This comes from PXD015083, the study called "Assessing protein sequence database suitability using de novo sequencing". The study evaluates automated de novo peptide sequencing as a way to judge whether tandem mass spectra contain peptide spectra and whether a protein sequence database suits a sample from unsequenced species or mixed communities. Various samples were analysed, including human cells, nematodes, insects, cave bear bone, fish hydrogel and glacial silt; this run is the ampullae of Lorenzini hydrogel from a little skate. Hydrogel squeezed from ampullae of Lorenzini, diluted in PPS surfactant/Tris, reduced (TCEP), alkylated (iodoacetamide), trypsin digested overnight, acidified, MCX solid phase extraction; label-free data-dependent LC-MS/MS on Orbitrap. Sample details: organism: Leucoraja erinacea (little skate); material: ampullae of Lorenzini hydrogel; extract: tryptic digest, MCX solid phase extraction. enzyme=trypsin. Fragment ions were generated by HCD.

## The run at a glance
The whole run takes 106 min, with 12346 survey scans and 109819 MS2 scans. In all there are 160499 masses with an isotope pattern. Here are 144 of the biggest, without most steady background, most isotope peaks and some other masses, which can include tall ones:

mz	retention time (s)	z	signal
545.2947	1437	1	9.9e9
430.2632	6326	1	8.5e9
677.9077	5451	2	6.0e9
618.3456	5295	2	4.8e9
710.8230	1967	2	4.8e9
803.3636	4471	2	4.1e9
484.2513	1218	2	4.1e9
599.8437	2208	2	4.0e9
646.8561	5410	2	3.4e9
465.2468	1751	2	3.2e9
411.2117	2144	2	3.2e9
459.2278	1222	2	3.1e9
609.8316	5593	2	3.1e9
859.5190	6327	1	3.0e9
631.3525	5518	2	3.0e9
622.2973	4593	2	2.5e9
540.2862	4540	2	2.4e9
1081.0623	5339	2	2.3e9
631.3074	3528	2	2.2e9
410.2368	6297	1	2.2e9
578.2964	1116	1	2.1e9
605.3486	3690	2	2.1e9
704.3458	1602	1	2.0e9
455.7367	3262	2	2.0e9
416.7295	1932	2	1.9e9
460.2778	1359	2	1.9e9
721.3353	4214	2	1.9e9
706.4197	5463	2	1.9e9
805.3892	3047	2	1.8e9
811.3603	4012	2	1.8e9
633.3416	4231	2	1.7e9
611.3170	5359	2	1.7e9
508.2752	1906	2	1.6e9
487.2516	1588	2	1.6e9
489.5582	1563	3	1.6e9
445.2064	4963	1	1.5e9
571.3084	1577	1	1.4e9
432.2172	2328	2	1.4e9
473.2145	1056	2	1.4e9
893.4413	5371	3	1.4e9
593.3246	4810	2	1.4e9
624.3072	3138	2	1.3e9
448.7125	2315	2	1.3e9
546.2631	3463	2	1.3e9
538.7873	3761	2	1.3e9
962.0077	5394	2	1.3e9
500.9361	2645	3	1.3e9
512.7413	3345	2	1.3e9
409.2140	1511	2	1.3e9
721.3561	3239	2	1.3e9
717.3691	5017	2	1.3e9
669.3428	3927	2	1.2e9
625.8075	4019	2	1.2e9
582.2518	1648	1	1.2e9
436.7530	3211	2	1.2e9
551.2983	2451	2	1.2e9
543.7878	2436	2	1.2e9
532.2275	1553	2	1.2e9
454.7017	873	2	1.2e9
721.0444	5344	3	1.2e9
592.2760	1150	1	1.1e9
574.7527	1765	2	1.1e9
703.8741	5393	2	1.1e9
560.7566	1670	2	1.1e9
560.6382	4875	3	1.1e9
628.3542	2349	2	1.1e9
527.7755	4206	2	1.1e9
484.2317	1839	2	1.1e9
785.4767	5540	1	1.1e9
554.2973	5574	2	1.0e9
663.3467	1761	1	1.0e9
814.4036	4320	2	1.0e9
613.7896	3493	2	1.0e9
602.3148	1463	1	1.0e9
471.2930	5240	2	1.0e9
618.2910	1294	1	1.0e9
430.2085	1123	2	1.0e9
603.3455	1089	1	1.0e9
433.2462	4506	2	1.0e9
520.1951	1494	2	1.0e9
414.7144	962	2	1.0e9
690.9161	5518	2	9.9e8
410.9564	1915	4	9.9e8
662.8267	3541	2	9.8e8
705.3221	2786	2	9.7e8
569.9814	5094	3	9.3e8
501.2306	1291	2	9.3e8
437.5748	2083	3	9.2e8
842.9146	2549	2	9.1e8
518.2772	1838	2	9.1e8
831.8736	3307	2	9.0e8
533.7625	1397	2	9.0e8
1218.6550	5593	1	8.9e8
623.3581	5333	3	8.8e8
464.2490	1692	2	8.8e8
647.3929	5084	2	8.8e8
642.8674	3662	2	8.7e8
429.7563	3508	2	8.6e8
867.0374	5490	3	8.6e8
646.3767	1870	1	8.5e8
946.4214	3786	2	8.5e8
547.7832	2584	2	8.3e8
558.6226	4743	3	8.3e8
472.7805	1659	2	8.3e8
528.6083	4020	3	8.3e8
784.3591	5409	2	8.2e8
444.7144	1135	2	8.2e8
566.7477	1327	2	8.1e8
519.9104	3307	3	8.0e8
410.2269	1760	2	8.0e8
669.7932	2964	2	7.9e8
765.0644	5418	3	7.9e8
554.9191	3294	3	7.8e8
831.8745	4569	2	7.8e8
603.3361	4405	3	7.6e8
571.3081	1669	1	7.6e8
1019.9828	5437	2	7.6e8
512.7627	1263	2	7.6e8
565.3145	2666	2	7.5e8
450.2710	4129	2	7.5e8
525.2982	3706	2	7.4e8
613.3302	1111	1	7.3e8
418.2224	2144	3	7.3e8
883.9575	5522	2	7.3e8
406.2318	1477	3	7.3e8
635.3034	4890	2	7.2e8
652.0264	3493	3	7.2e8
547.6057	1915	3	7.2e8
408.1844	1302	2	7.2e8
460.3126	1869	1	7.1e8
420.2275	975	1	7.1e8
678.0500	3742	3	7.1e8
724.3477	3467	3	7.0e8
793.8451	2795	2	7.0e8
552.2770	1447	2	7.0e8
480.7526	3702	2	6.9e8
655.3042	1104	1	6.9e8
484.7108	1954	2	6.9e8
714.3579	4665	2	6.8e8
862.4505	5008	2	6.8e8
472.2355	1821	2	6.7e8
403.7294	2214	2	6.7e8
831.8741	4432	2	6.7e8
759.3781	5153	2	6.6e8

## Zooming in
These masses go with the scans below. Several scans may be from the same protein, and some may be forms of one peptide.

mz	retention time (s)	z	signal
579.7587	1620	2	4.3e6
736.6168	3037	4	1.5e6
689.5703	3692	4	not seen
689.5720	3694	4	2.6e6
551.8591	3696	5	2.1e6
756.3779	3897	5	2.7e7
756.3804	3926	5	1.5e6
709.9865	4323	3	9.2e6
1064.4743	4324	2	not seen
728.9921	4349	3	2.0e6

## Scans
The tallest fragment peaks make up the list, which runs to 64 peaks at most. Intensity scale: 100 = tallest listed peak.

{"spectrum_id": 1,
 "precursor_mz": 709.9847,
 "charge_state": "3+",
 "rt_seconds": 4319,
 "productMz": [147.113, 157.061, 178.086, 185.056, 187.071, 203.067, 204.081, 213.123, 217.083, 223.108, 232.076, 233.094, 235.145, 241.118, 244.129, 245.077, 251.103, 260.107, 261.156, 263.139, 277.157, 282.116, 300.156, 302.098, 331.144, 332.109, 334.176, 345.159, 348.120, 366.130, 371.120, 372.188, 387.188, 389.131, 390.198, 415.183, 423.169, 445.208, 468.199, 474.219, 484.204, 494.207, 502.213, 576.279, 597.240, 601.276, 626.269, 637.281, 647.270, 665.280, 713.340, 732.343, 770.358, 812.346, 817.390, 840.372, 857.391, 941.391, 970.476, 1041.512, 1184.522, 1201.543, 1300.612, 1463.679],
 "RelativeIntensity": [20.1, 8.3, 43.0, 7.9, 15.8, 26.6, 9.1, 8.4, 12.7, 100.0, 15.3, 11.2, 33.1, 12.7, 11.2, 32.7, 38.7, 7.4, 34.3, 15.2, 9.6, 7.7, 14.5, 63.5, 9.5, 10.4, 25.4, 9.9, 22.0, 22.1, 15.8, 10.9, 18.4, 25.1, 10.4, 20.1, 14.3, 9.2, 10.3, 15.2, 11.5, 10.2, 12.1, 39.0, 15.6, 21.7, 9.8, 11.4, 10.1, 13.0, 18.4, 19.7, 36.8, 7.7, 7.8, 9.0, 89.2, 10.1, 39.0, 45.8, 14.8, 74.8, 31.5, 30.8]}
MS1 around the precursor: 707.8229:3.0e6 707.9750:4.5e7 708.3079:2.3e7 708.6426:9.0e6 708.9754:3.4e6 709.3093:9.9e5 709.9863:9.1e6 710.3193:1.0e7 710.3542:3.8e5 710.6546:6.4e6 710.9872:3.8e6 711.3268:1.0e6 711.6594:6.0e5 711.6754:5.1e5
Interpreted peaks:
223.108: a2
857.391: y7
1201.543: y10
302.098: int DEG
1041.512: y9
970.476: y8
576.279: y4
251.103: b2
770.358: y6
261.156: y2
235.145: int YV-CO
245.077: int DE
1300.612: y11
1463.679: y12
203.067: int SD
334.176: int GIY
389.131: int SDEG
366.130: b3
348.120: b3-H2O
601.276: y10++
415.183: int DEGI
147.113: y1
732.343: y12++
713.340: y5
187.071: int EG
232.076: int C[+57.0215]A
263.139: int YV
1184.522: y10-NH3
300.156: int EGI
423.169: int YVC[+57.0215]
665.280: b6
217.083: int DE-CO
637.281: a6
244.129: y2-NH3
233.094: b2-H2O
372.188: y3-H2O
332.109: int SDE
390.198: y3
468.199: int SGHW
494.207: int YVC[+57.0215]A
647.270: b6-H2O
345.159: int C[+57.0215]AI
277.157: int IY
331.144: int VC[+57.0215]A
204.081: int C[+57.0215]A-CO
840.372: y7-NH3
185.056: int SD-H2O
817.390: y14++
260.107: int VC[+57.0215]
Suggested sequence: YSDEGIYVC[+57.0215]AISGHWENK (almost certain, 99%)

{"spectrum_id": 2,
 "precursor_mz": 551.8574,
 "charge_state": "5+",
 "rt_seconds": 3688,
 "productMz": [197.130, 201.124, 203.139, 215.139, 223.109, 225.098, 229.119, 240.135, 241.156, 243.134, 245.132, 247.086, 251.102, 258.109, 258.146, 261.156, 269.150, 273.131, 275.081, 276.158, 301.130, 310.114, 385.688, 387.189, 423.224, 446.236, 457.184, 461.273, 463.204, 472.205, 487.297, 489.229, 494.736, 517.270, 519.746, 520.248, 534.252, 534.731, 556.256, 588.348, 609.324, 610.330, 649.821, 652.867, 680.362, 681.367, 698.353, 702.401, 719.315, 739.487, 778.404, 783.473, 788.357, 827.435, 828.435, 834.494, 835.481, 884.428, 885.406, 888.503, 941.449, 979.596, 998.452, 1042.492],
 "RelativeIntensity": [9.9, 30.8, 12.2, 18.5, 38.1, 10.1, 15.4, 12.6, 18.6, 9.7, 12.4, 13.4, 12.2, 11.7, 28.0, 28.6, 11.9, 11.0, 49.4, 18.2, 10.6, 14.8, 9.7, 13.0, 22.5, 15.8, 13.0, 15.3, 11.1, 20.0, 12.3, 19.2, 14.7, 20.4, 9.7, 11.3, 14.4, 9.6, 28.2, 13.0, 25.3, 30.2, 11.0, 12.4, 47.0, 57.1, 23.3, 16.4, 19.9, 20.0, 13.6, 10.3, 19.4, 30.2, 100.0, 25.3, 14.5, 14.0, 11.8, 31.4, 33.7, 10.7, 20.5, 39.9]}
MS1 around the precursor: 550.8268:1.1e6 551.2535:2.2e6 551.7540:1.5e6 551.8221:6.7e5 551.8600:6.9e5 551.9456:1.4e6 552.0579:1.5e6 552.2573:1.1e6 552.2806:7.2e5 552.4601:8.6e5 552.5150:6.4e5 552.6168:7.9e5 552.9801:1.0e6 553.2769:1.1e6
Interpreted peaks:
941.449: y15-H2O++
556.256: b4
258.146: y2-H2O
472.205: b7++
719.315: b5
276.158: y2
310.114: b2
457.184: b3
387.189: y3-H2O
885.406: y7
520.248: b8-H2O++ isotope
463.204: b7-H2O++
385.688: y6++
519.746: b8-H2O++
Suggested sequence: [+57.0215]-HDFVYHSIIQYHC[+57.0215]IDDHIEEK (about even, 40%)

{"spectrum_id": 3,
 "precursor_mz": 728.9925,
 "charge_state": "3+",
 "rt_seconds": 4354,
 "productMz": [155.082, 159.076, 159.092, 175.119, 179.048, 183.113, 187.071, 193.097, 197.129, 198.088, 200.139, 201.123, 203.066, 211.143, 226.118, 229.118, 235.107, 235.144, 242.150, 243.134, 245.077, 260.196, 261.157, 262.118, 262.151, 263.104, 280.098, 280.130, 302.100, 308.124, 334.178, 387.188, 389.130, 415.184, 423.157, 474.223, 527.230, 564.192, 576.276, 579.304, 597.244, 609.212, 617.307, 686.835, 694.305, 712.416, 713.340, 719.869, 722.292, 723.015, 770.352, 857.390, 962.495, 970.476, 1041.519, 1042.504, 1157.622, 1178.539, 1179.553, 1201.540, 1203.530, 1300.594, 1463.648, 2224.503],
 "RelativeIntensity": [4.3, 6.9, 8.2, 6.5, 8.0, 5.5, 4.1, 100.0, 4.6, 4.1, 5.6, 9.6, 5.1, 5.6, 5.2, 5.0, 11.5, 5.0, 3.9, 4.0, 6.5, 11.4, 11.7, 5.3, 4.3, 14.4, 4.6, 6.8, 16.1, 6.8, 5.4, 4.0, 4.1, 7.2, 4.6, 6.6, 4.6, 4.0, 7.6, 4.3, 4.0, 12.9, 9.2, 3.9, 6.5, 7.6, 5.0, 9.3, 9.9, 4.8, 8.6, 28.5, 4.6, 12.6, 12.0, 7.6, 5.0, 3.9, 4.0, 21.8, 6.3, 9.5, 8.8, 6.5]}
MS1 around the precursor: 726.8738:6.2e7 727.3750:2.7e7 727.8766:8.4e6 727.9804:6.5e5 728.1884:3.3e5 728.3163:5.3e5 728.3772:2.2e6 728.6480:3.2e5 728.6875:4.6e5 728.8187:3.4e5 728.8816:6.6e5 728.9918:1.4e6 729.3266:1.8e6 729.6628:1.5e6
Against scan 1, the neutral mass is about 57.02 Da heavier. The peaks in common include that scan's y5, y6, y7, y8, y9, y10, y11 and y12. Moved by the same mass: that scan's b2 to 308.124, b3 to 423.157, b6 to 722.292.
Interpreted peaks:
193.097: a1
857.390: y7
1201.540: y10
302.100: int DEG
609.212: b5
970.476: y8
1041.519: y9
261.157: y2
722.292: b6
201.123: int IS
1300.594: y11
1463.648: y12
770.352: y6
159.092: immonium W
576.276: y4
415.184: int DEGI
159.076: int EG-CO
280.130: a2
308.124: b2
245.077: int DE
694.305: a6
183.113: int IS-H2O
334.178: int GIY
203.066: int SD
713.340: y5
423.157: b3
389.130: int SDEG
187.071: int EG
Suggested sequence: [+57.0215]-YSDEGIYVC[+57.0215]AISGHWENK (more likely than not, 75%)

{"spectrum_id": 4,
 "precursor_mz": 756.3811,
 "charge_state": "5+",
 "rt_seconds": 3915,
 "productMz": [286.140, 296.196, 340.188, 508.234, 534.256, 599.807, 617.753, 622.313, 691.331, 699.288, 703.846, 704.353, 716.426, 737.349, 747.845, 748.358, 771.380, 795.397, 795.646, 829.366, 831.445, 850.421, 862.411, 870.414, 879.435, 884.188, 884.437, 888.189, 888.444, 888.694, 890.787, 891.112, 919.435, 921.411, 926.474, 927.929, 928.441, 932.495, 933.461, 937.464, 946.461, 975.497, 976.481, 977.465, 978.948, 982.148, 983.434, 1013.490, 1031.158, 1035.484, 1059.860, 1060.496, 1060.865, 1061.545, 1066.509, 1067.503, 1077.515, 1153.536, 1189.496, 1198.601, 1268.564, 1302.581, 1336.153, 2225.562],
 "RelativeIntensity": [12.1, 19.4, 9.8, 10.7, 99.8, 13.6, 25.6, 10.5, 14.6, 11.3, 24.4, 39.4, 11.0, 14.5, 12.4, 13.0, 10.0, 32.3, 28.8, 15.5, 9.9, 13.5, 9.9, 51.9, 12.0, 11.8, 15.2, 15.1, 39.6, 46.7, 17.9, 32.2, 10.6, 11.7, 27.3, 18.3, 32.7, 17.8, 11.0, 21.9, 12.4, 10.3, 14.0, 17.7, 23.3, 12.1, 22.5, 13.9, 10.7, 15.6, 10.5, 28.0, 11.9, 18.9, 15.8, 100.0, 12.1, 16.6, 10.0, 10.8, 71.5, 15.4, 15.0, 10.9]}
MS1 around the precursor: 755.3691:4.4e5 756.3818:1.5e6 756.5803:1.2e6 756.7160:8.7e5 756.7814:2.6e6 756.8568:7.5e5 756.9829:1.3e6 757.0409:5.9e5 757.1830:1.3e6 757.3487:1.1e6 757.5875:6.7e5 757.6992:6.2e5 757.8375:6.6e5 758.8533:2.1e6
Interpreted peaks:
870.414: b16-H2O++
1061.545: y10
890.787: y25+++
932.495: y9
977.465: b9-H2O
599.807: y11++
286.140: b3
879.435: b16++
716.426: y7
1198.601: y11
1059.860: y29+++
975.497: y18++
831.445: y8
Suggested sequence: DLGTTLPHC[+57.0215]IPVVC[+57.0215]GHAVTHLDSVHETDGAQLVTK (highly likely, 90%)

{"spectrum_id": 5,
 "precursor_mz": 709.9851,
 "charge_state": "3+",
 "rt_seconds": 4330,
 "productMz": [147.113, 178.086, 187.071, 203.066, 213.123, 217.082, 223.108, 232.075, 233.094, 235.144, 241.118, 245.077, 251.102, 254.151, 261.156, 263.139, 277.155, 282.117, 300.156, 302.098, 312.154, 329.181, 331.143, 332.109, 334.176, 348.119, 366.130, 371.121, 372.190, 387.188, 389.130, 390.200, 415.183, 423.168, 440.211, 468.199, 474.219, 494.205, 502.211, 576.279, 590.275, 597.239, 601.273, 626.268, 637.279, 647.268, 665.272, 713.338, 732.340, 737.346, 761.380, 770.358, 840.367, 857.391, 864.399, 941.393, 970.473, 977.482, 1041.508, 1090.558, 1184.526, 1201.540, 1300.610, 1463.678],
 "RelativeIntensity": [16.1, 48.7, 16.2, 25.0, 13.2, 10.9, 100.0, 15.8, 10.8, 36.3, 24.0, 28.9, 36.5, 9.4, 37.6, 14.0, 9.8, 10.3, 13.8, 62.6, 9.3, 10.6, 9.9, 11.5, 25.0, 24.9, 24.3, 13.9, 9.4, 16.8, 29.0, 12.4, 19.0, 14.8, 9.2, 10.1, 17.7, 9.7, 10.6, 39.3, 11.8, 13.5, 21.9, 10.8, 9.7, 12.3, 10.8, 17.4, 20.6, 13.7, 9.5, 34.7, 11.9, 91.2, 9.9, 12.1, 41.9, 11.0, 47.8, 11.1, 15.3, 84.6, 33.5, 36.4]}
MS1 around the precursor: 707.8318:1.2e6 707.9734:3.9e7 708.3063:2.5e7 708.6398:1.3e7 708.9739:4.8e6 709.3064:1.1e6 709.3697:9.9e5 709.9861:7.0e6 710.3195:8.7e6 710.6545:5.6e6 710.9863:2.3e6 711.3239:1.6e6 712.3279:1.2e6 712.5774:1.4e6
Same precursor as scan 1 and at about the same time. The peaks in common include scan 1's y7, y8, y9, y10, y10++, y11, y12 and y12++.
Interpreted peaks:
223.108: a2
857.391: y7
1201.540: y10
302.098: int DEG
1041.508: y9
970.473: y8
576.279: y4
261.156: y2
251.102: b2
1463.678: y12
235.144: int YV-CO
770.358: y6
1300.610: y11
389.130: int SDEG
245.077: int DE
203.066: int SD
334.176: int GIY
348.119: b3-H2O
366.130: b3
601.273: y10++
732.340: y12++
415.183: int DEGI
713.338: y5
187.071: int EG
147.113: y1
232.075: int C[+57.0215]A
1184.526: y10-NH3
423.168: int YVC[+57.0215]
263.139: int YV
300.156: int EGI
390.200: y3
647.268: b6-H2O
840.367: y7-NH3
332.109: int SDE
217.082: int DE-CO
665.272: b6
233.094: b2-H2O
329.181: int AISG
468.199: int SGHW
331.143: int VC[+57.0215]A
277.155: int IY
494.205: int YVC[+57.0215]A
637.279: a6
372.190: y3-H2O
Suggested sequence: YSDEGIYVC[+57.0215]AISGHWENK (almost certain, 99%)

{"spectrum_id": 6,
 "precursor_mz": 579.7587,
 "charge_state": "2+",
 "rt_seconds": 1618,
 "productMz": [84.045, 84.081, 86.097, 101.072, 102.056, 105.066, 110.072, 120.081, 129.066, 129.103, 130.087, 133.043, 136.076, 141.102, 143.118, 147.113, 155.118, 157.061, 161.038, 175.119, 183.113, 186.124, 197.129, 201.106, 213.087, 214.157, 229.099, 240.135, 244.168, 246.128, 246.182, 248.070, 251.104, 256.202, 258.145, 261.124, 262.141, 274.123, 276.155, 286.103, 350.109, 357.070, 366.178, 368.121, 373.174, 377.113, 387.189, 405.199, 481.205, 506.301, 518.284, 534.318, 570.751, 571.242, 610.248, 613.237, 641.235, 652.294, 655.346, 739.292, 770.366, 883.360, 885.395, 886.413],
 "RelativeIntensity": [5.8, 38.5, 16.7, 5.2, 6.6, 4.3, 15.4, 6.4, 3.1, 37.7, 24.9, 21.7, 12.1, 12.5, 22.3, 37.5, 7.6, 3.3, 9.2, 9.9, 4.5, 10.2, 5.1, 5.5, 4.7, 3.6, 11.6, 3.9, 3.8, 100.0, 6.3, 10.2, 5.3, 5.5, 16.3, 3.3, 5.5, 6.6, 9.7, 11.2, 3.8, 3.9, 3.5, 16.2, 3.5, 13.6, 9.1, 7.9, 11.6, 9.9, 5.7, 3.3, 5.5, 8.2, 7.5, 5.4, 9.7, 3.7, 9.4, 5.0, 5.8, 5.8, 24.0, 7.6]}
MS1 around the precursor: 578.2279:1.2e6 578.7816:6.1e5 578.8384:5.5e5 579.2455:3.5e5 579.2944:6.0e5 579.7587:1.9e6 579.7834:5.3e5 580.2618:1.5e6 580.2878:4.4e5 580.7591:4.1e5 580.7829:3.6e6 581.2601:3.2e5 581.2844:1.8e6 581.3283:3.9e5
Interpreted peaks:
246.128: a2
84.081: immonium K-NH3
129.103: y1-H2O
147.113: y1
130.087: y1-NH3
885.395: y7
133.043: a1
86.097: immonium L/I
258.145: y2-H2O
368.121: int DDH
110.072: immonium H
481.205: int IDDH
276.155: y2
641.235: b5
655.346: y5
387.189: y3-H2O
571.242: prec-NH3++
405.199: y3
102.056: immonium E
274.123: b2
770.366: y6
84.045: immonium E-H2O
883.360: b7
518.284: y4
570.751: prec-H2O++
613.237: a5
366.178: int DHI
Suggested sequence: C[+57.0215]IDDHIEEK (almost certain, 99%)

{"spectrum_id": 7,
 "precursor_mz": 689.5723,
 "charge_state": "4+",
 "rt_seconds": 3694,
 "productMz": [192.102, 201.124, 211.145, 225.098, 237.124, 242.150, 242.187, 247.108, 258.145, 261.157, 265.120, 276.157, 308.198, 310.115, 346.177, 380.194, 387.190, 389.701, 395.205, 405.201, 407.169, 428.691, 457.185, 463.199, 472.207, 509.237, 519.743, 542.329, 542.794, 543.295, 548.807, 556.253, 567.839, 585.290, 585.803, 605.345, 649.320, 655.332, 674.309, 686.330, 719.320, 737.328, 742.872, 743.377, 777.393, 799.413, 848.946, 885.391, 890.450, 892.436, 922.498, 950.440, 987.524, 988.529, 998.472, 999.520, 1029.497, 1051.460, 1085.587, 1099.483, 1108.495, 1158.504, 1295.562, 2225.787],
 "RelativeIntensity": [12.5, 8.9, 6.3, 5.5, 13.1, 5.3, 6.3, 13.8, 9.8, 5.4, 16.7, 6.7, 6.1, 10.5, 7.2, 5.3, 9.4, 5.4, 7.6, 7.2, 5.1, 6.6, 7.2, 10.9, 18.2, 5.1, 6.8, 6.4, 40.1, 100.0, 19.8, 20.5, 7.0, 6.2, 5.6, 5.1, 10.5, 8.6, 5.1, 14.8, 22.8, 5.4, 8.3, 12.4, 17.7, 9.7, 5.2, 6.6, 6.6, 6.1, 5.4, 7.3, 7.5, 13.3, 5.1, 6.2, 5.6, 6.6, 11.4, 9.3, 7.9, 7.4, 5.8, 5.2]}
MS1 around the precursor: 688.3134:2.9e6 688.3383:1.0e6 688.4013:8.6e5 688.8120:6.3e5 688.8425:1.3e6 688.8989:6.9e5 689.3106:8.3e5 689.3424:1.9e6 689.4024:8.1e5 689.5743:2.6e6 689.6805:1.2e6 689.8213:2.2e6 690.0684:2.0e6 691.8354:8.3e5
Compared with scan 6, the neutral mass is about 1596.76 Da heavier. Shared peaks include scan 6's y2, y3, y5 and y7.
Interpreted peaks:
719.320: b5
556.253: b4
472.207: b7++
463.199: b7-H2O++
310.115: b2
649.320: b10++
258.145: y2-H2O
387.190: y3-H2O
655.332: y5
1158.504: y9
950.440: y15++
405.201: y3
457.185: b3
519.743: b8-H2O++
276.157: y2
885.391: y7
428.691: b6++
585.290: b9++
1295.562: y10
380.194: int HIE
998.472: y8
509.237: int HIEE
Suggested sequence: [+57.0215]-HDFVYHSIIQYHC[+57.0215]IDDHIEEK (more likely than not, 75%)

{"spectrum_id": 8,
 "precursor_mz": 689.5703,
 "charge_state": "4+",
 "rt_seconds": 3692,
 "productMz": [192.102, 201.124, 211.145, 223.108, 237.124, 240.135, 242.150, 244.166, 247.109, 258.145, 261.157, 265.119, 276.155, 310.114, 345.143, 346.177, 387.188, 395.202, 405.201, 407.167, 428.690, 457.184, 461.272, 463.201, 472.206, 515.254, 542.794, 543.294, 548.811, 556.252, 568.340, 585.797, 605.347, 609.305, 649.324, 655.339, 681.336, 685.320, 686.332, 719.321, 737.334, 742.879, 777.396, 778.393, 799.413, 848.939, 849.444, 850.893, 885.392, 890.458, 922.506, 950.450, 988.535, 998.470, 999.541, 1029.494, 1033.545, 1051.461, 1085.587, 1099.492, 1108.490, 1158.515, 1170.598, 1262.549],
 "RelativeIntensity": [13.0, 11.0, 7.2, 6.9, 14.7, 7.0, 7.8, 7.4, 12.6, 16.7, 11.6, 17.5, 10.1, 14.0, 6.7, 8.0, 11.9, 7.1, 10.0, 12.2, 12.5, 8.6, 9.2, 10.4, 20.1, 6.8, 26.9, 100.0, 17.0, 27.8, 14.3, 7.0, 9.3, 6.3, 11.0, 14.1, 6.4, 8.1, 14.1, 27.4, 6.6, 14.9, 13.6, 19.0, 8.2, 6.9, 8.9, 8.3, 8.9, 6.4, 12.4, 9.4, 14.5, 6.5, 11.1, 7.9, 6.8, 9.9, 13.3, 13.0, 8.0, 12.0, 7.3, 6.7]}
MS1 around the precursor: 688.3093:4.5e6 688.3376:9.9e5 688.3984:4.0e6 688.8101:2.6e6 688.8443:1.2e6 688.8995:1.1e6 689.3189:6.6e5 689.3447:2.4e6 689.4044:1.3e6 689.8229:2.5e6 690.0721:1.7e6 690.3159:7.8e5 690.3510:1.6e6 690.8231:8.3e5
Against scan 6, this peptide measures about 1596.75 Da heavier. The peaks in common include scan 6's y2, y3, y5 and y7.
Interpreted peaks:
556.252: b4
719.321: b5
472.206: b7++
258.145: y2-H2O
655.339: y5
310.114: b2
428.690: b6++
1158.515: y9
387.188: y3-H2O
649.324: b10++
463.201: b7-H2O++
276.155: y2
405.201: y3
950.450: y15++
885.392: y7
457.184: b3
685.320: prec-NH3++++
998.470: y8
Suggested sequence: [+57.0215]-HDFVYHSIIQYHC[+57.0215]IDDHIEEK (more likely than not, 75%)

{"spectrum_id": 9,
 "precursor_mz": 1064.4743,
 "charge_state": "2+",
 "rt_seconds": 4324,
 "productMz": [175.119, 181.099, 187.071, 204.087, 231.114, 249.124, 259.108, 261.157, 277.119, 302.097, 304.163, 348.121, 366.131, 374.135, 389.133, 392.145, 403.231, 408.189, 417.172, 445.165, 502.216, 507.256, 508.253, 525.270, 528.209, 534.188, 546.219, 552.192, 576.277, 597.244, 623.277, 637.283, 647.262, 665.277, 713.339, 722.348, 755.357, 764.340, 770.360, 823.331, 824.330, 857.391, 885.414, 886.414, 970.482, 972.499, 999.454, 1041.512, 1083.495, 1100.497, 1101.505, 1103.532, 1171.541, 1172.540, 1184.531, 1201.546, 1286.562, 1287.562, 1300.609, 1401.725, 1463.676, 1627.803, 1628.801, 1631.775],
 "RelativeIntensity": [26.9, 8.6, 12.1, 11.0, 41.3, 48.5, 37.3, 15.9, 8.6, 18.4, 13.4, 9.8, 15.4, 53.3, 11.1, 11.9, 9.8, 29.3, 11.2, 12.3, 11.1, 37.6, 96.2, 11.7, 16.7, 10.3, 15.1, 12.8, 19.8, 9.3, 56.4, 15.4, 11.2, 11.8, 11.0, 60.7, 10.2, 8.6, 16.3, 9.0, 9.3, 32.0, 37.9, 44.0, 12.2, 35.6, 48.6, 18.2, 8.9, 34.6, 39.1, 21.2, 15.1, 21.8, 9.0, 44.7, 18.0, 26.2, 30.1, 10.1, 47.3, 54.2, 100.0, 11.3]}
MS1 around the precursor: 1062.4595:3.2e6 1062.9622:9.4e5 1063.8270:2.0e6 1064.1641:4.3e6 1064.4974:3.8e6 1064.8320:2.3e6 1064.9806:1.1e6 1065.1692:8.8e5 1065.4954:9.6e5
The same neutral mass as scan 5, at another charge and at about the same time. Shared peaks include that scan's y5, y6, y7, y8, y9, y10, y11 and y12.
Interpreted peaks:
1463.676: y12
1201.546: y10
857.391: y7
1300.609: y11
576.277: y4
302.097: int DEG
1041.512: y9
770.360: y6
261.157: y2
366.131: b3
637.283: a6
552.192: b5
970.482: y8
665.277: b6
647.262: b6-H2O
389.133: int SDEG
713.339: y5
534.188: b5-H2O
348.121: b3-H2O
1184.531: y10-NH3
Suggested sequence: YSDEGIYVC[+57.0215]AISGHWENK (almost certain, 99%)

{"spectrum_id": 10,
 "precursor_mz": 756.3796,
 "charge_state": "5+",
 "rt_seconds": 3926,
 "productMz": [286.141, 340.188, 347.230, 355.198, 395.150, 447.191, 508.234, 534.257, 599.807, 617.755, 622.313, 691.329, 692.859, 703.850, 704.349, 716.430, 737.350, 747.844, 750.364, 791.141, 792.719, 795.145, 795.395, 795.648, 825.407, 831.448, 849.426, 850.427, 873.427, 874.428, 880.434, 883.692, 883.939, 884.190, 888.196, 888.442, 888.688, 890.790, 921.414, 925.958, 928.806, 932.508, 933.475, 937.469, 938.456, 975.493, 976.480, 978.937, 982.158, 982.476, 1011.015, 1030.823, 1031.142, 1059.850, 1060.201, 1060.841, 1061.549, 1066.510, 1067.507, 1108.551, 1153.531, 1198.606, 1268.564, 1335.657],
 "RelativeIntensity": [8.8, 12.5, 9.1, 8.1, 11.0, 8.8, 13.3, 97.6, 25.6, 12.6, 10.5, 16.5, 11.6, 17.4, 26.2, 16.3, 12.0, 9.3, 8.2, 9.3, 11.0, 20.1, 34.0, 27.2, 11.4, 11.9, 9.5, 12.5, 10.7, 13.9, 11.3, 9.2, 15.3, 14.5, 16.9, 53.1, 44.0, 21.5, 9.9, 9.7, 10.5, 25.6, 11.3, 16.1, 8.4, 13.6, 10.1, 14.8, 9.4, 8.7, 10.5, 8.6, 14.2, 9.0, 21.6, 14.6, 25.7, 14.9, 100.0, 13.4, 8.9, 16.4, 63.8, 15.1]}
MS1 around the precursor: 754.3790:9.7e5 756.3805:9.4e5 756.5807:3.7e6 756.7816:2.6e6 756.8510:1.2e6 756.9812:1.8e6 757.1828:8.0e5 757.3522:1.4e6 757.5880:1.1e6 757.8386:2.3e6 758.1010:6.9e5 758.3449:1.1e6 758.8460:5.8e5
The same precursor as scan 4 and at about the same time. Recurring here: scan 4's y8, y9, y10, y11, y11++, y18++, y25+++ and y29+++.
Interpreted peaks:
1061.549: y10
932.508: y9
599.807: y11++
890.790: y25+++
1198.606: y11
716.430: y7
1335.657: y25++
975.493: y18++
1108.551: b10
508.234: int LPHC[+57.0215]
831.448: y8
692.859: y13++
825.407: y23+++
395.150: int PHC[+57.0215]
1011.015: y19++
925.958: y17++
347.230: y3
1059.850: y29+++
286.141: b3
750.364: y14++
Suggested sequence: DLGTTLPHC[+57.0215]IPVVC[+57.0215]GHAVTHLDSVHETDGAQLVTK (highly likely, 90%)

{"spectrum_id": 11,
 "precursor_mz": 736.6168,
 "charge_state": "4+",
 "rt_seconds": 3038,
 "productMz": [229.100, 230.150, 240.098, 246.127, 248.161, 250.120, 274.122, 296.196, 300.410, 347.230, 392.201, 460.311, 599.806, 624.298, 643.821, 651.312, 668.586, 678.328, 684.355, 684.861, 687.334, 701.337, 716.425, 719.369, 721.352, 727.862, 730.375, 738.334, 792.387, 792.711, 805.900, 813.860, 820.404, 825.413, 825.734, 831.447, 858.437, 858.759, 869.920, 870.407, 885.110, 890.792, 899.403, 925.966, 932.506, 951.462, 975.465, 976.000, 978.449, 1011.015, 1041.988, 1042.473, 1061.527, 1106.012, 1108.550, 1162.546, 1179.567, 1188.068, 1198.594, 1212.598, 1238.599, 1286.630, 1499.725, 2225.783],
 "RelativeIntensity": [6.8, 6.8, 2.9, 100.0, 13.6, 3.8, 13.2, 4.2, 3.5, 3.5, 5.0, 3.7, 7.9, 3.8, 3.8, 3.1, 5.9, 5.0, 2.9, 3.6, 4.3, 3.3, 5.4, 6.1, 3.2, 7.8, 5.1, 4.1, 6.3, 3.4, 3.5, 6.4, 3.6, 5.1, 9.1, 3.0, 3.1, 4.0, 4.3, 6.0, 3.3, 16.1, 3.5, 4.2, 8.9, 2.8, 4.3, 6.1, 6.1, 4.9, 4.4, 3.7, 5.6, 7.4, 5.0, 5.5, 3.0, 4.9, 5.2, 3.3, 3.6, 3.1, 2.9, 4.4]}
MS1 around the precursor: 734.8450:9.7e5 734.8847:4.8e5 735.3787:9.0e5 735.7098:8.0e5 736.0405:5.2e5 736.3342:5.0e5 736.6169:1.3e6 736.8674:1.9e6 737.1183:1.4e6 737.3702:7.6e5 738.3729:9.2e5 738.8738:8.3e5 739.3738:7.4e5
Relative to scan 10, this peptide measures about 834.42 Da lighter. Recurring here: that scan's y9, y10, y11, y11++, y17++, y19++, y23+++ and y25+++. Shifted by that mass: scan 10's b10 to 274.122 (b2 here).
Interpreted peaks:
246.127: a2
890.792: y25+++
248.161: y2
274.122: b2
932.506: y9
599.806: y11++
230.150: y2-H2O
792.387: y22+++
1061.527: y10
716.425: y7
1198.594: y11
825.413: y23+++
1011.015: y19++
1188.068: y22++
296.196: int PVV
925.966: y17++
460.311: y4
684.861: y13-NH3++ isotope
347.230: y3
858.437: y24+++
831.447: y8
1179.567: y22-NH3++
684.355: y13-NH3++
1499.725: y14
Suggested sequence: C[+57.0215]IPVVC[+57.0215]GHAVTHLDSVHETDGAQLVTK (almost certain, 99%)

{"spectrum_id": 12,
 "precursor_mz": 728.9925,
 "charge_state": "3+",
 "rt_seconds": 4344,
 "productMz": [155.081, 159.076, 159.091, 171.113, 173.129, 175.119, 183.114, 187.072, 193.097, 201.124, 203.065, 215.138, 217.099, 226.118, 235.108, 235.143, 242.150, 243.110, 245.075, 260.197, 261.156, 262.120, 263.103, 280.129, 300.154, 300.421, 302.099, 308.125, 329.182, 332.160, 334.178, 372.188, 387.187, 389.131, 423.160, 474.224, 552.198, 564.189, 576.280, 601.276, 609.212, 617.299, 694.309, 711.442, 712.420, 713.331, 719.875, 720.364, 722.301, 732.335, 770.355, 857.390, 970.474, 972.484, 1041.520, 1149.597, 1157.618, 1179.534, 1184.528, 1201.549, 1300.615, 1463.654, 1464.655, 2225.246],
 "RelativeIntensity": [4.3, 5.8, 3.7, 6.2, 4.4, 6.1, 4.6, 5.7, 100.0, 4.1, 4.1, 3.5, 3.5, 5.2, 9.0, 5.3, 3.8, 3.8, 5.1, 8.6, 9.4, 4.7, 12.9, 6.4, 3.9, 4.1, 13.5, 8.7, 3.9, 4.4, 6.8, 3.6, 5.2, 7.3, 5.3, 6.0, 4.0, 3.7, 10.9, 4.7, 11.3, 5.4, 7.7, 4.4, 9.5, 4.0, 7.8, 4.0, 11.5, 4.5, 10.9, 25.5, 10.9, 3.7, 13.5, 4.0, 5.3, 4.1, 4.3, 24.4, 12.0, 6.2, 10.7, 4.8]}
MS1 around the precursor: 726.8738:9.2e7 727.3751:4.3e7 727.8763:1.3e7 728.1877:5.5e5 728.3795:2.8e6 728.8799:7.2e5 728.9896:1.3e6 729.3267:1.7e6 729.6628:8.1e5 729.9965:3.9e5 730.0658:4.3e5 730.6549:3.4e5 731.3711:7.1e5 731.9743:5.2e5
Compared with scan 9, this peptide measures about 57.02 Da heavier. The peaks in common include that scan's y5, y6, y7, y8, y9, y10, y11 and y12. Shifted by that mass: that scan's b5 to 609.212, b6 to 722.301.
Interpreted peaks:
193.097: a1
857.390: y7
1201.549: y10
1041.520: y9
302.099: int DEG
1300.615: y11
722.301: b6
609.212: b5
770.355: y6
970.474: y8
576.280: y4
1464.655: y12 isotope
261.156: y2
308.125: b2
694.309: a6
389.131: int SDEG
334.178: int GIY
280.129: a2
171.113: int GI
1463.654: y12
159.076: int EG-CO
187.072: int EG
245.075: int DE
601.276: y10++
183.114: int IS-H2O
732.335: y12++
173.129: int IS-CO
1184.528: y10-NH3
201.124: int IS
203.065: int SD
713.331: y5
552.198: b4
300.154: int EGI
329.182: int AISG
159.091: immonium W
372.188: y3-H2O
Suggested sequence: [+57.0215]-YSDEGIYVC[+57.0215]AISGHWENK (more likely than not, 70%)

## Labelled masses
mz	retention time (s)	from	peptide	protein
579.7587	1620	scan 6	C[+57.0215]IDDHIEEK	Haptoglobin (J7FHC4)
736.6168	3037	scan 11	C[+57.0215]IPVVC[+57.0215]GHAVTHLDSVHETDGAQLVTK	Haptoglobin (J7FHC4)
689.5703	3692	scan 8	[+57.0215]-HDFVYHSIIQYHC[+57.0215]IDDHIEEK (uncertain)	Haptoglobin (J7FHC4), if the peptide is right
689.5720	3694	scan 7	[+57.0215]-HDFVYHSIIQYHC[+57.0215]IDDHIEEK (uncertain)	Haptoglobin (J7FHC4), if the peptide is right
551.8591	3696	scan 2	[+57.0215]-HDFVYHSIIQYHC[+57.0215]IDDHIEEK (only a guess)	Haptoglobin (J7FHC4), if the peptide is right
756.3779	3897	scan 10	DLGTTLPHC[+57.0215]IPVVC[+57.0215]GHAVTHLDSVHETDGAQLVTK	Haptoglobin (J7FHC4)
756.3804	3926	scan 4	DLGTTLPHC[+57.0215]IPVVC[+57.0215]GHAVTHLDSVHETDGAQLVTK	Haptoglobin (J7FHC4)
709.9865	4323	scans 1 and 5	YSDEGIYVC[+57.0215]AISGHWENK	Haptoglobin (J7FHC4)
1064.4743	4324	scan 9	YSDEGIYVC[+57.0215]AISGHWENK	Haptoglobin (J7FHC4)
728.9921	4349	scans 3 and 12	[+57.0215]-YSDEGIYVC[+57.0215]AISGHWENK (uncertain)	Haptoglobin (J7FHC4), if the peptide is right

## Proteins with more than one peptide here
- Scans 1, 4, 5, 6, 9, 10 and 11: 4 peptides of Haptoglobin (J7FHC4, Leucoraja erinaceus). These scans cover residues 123-184 of its 417 residues. Scans 2, 3, 7, 8 and 12 may belong here too.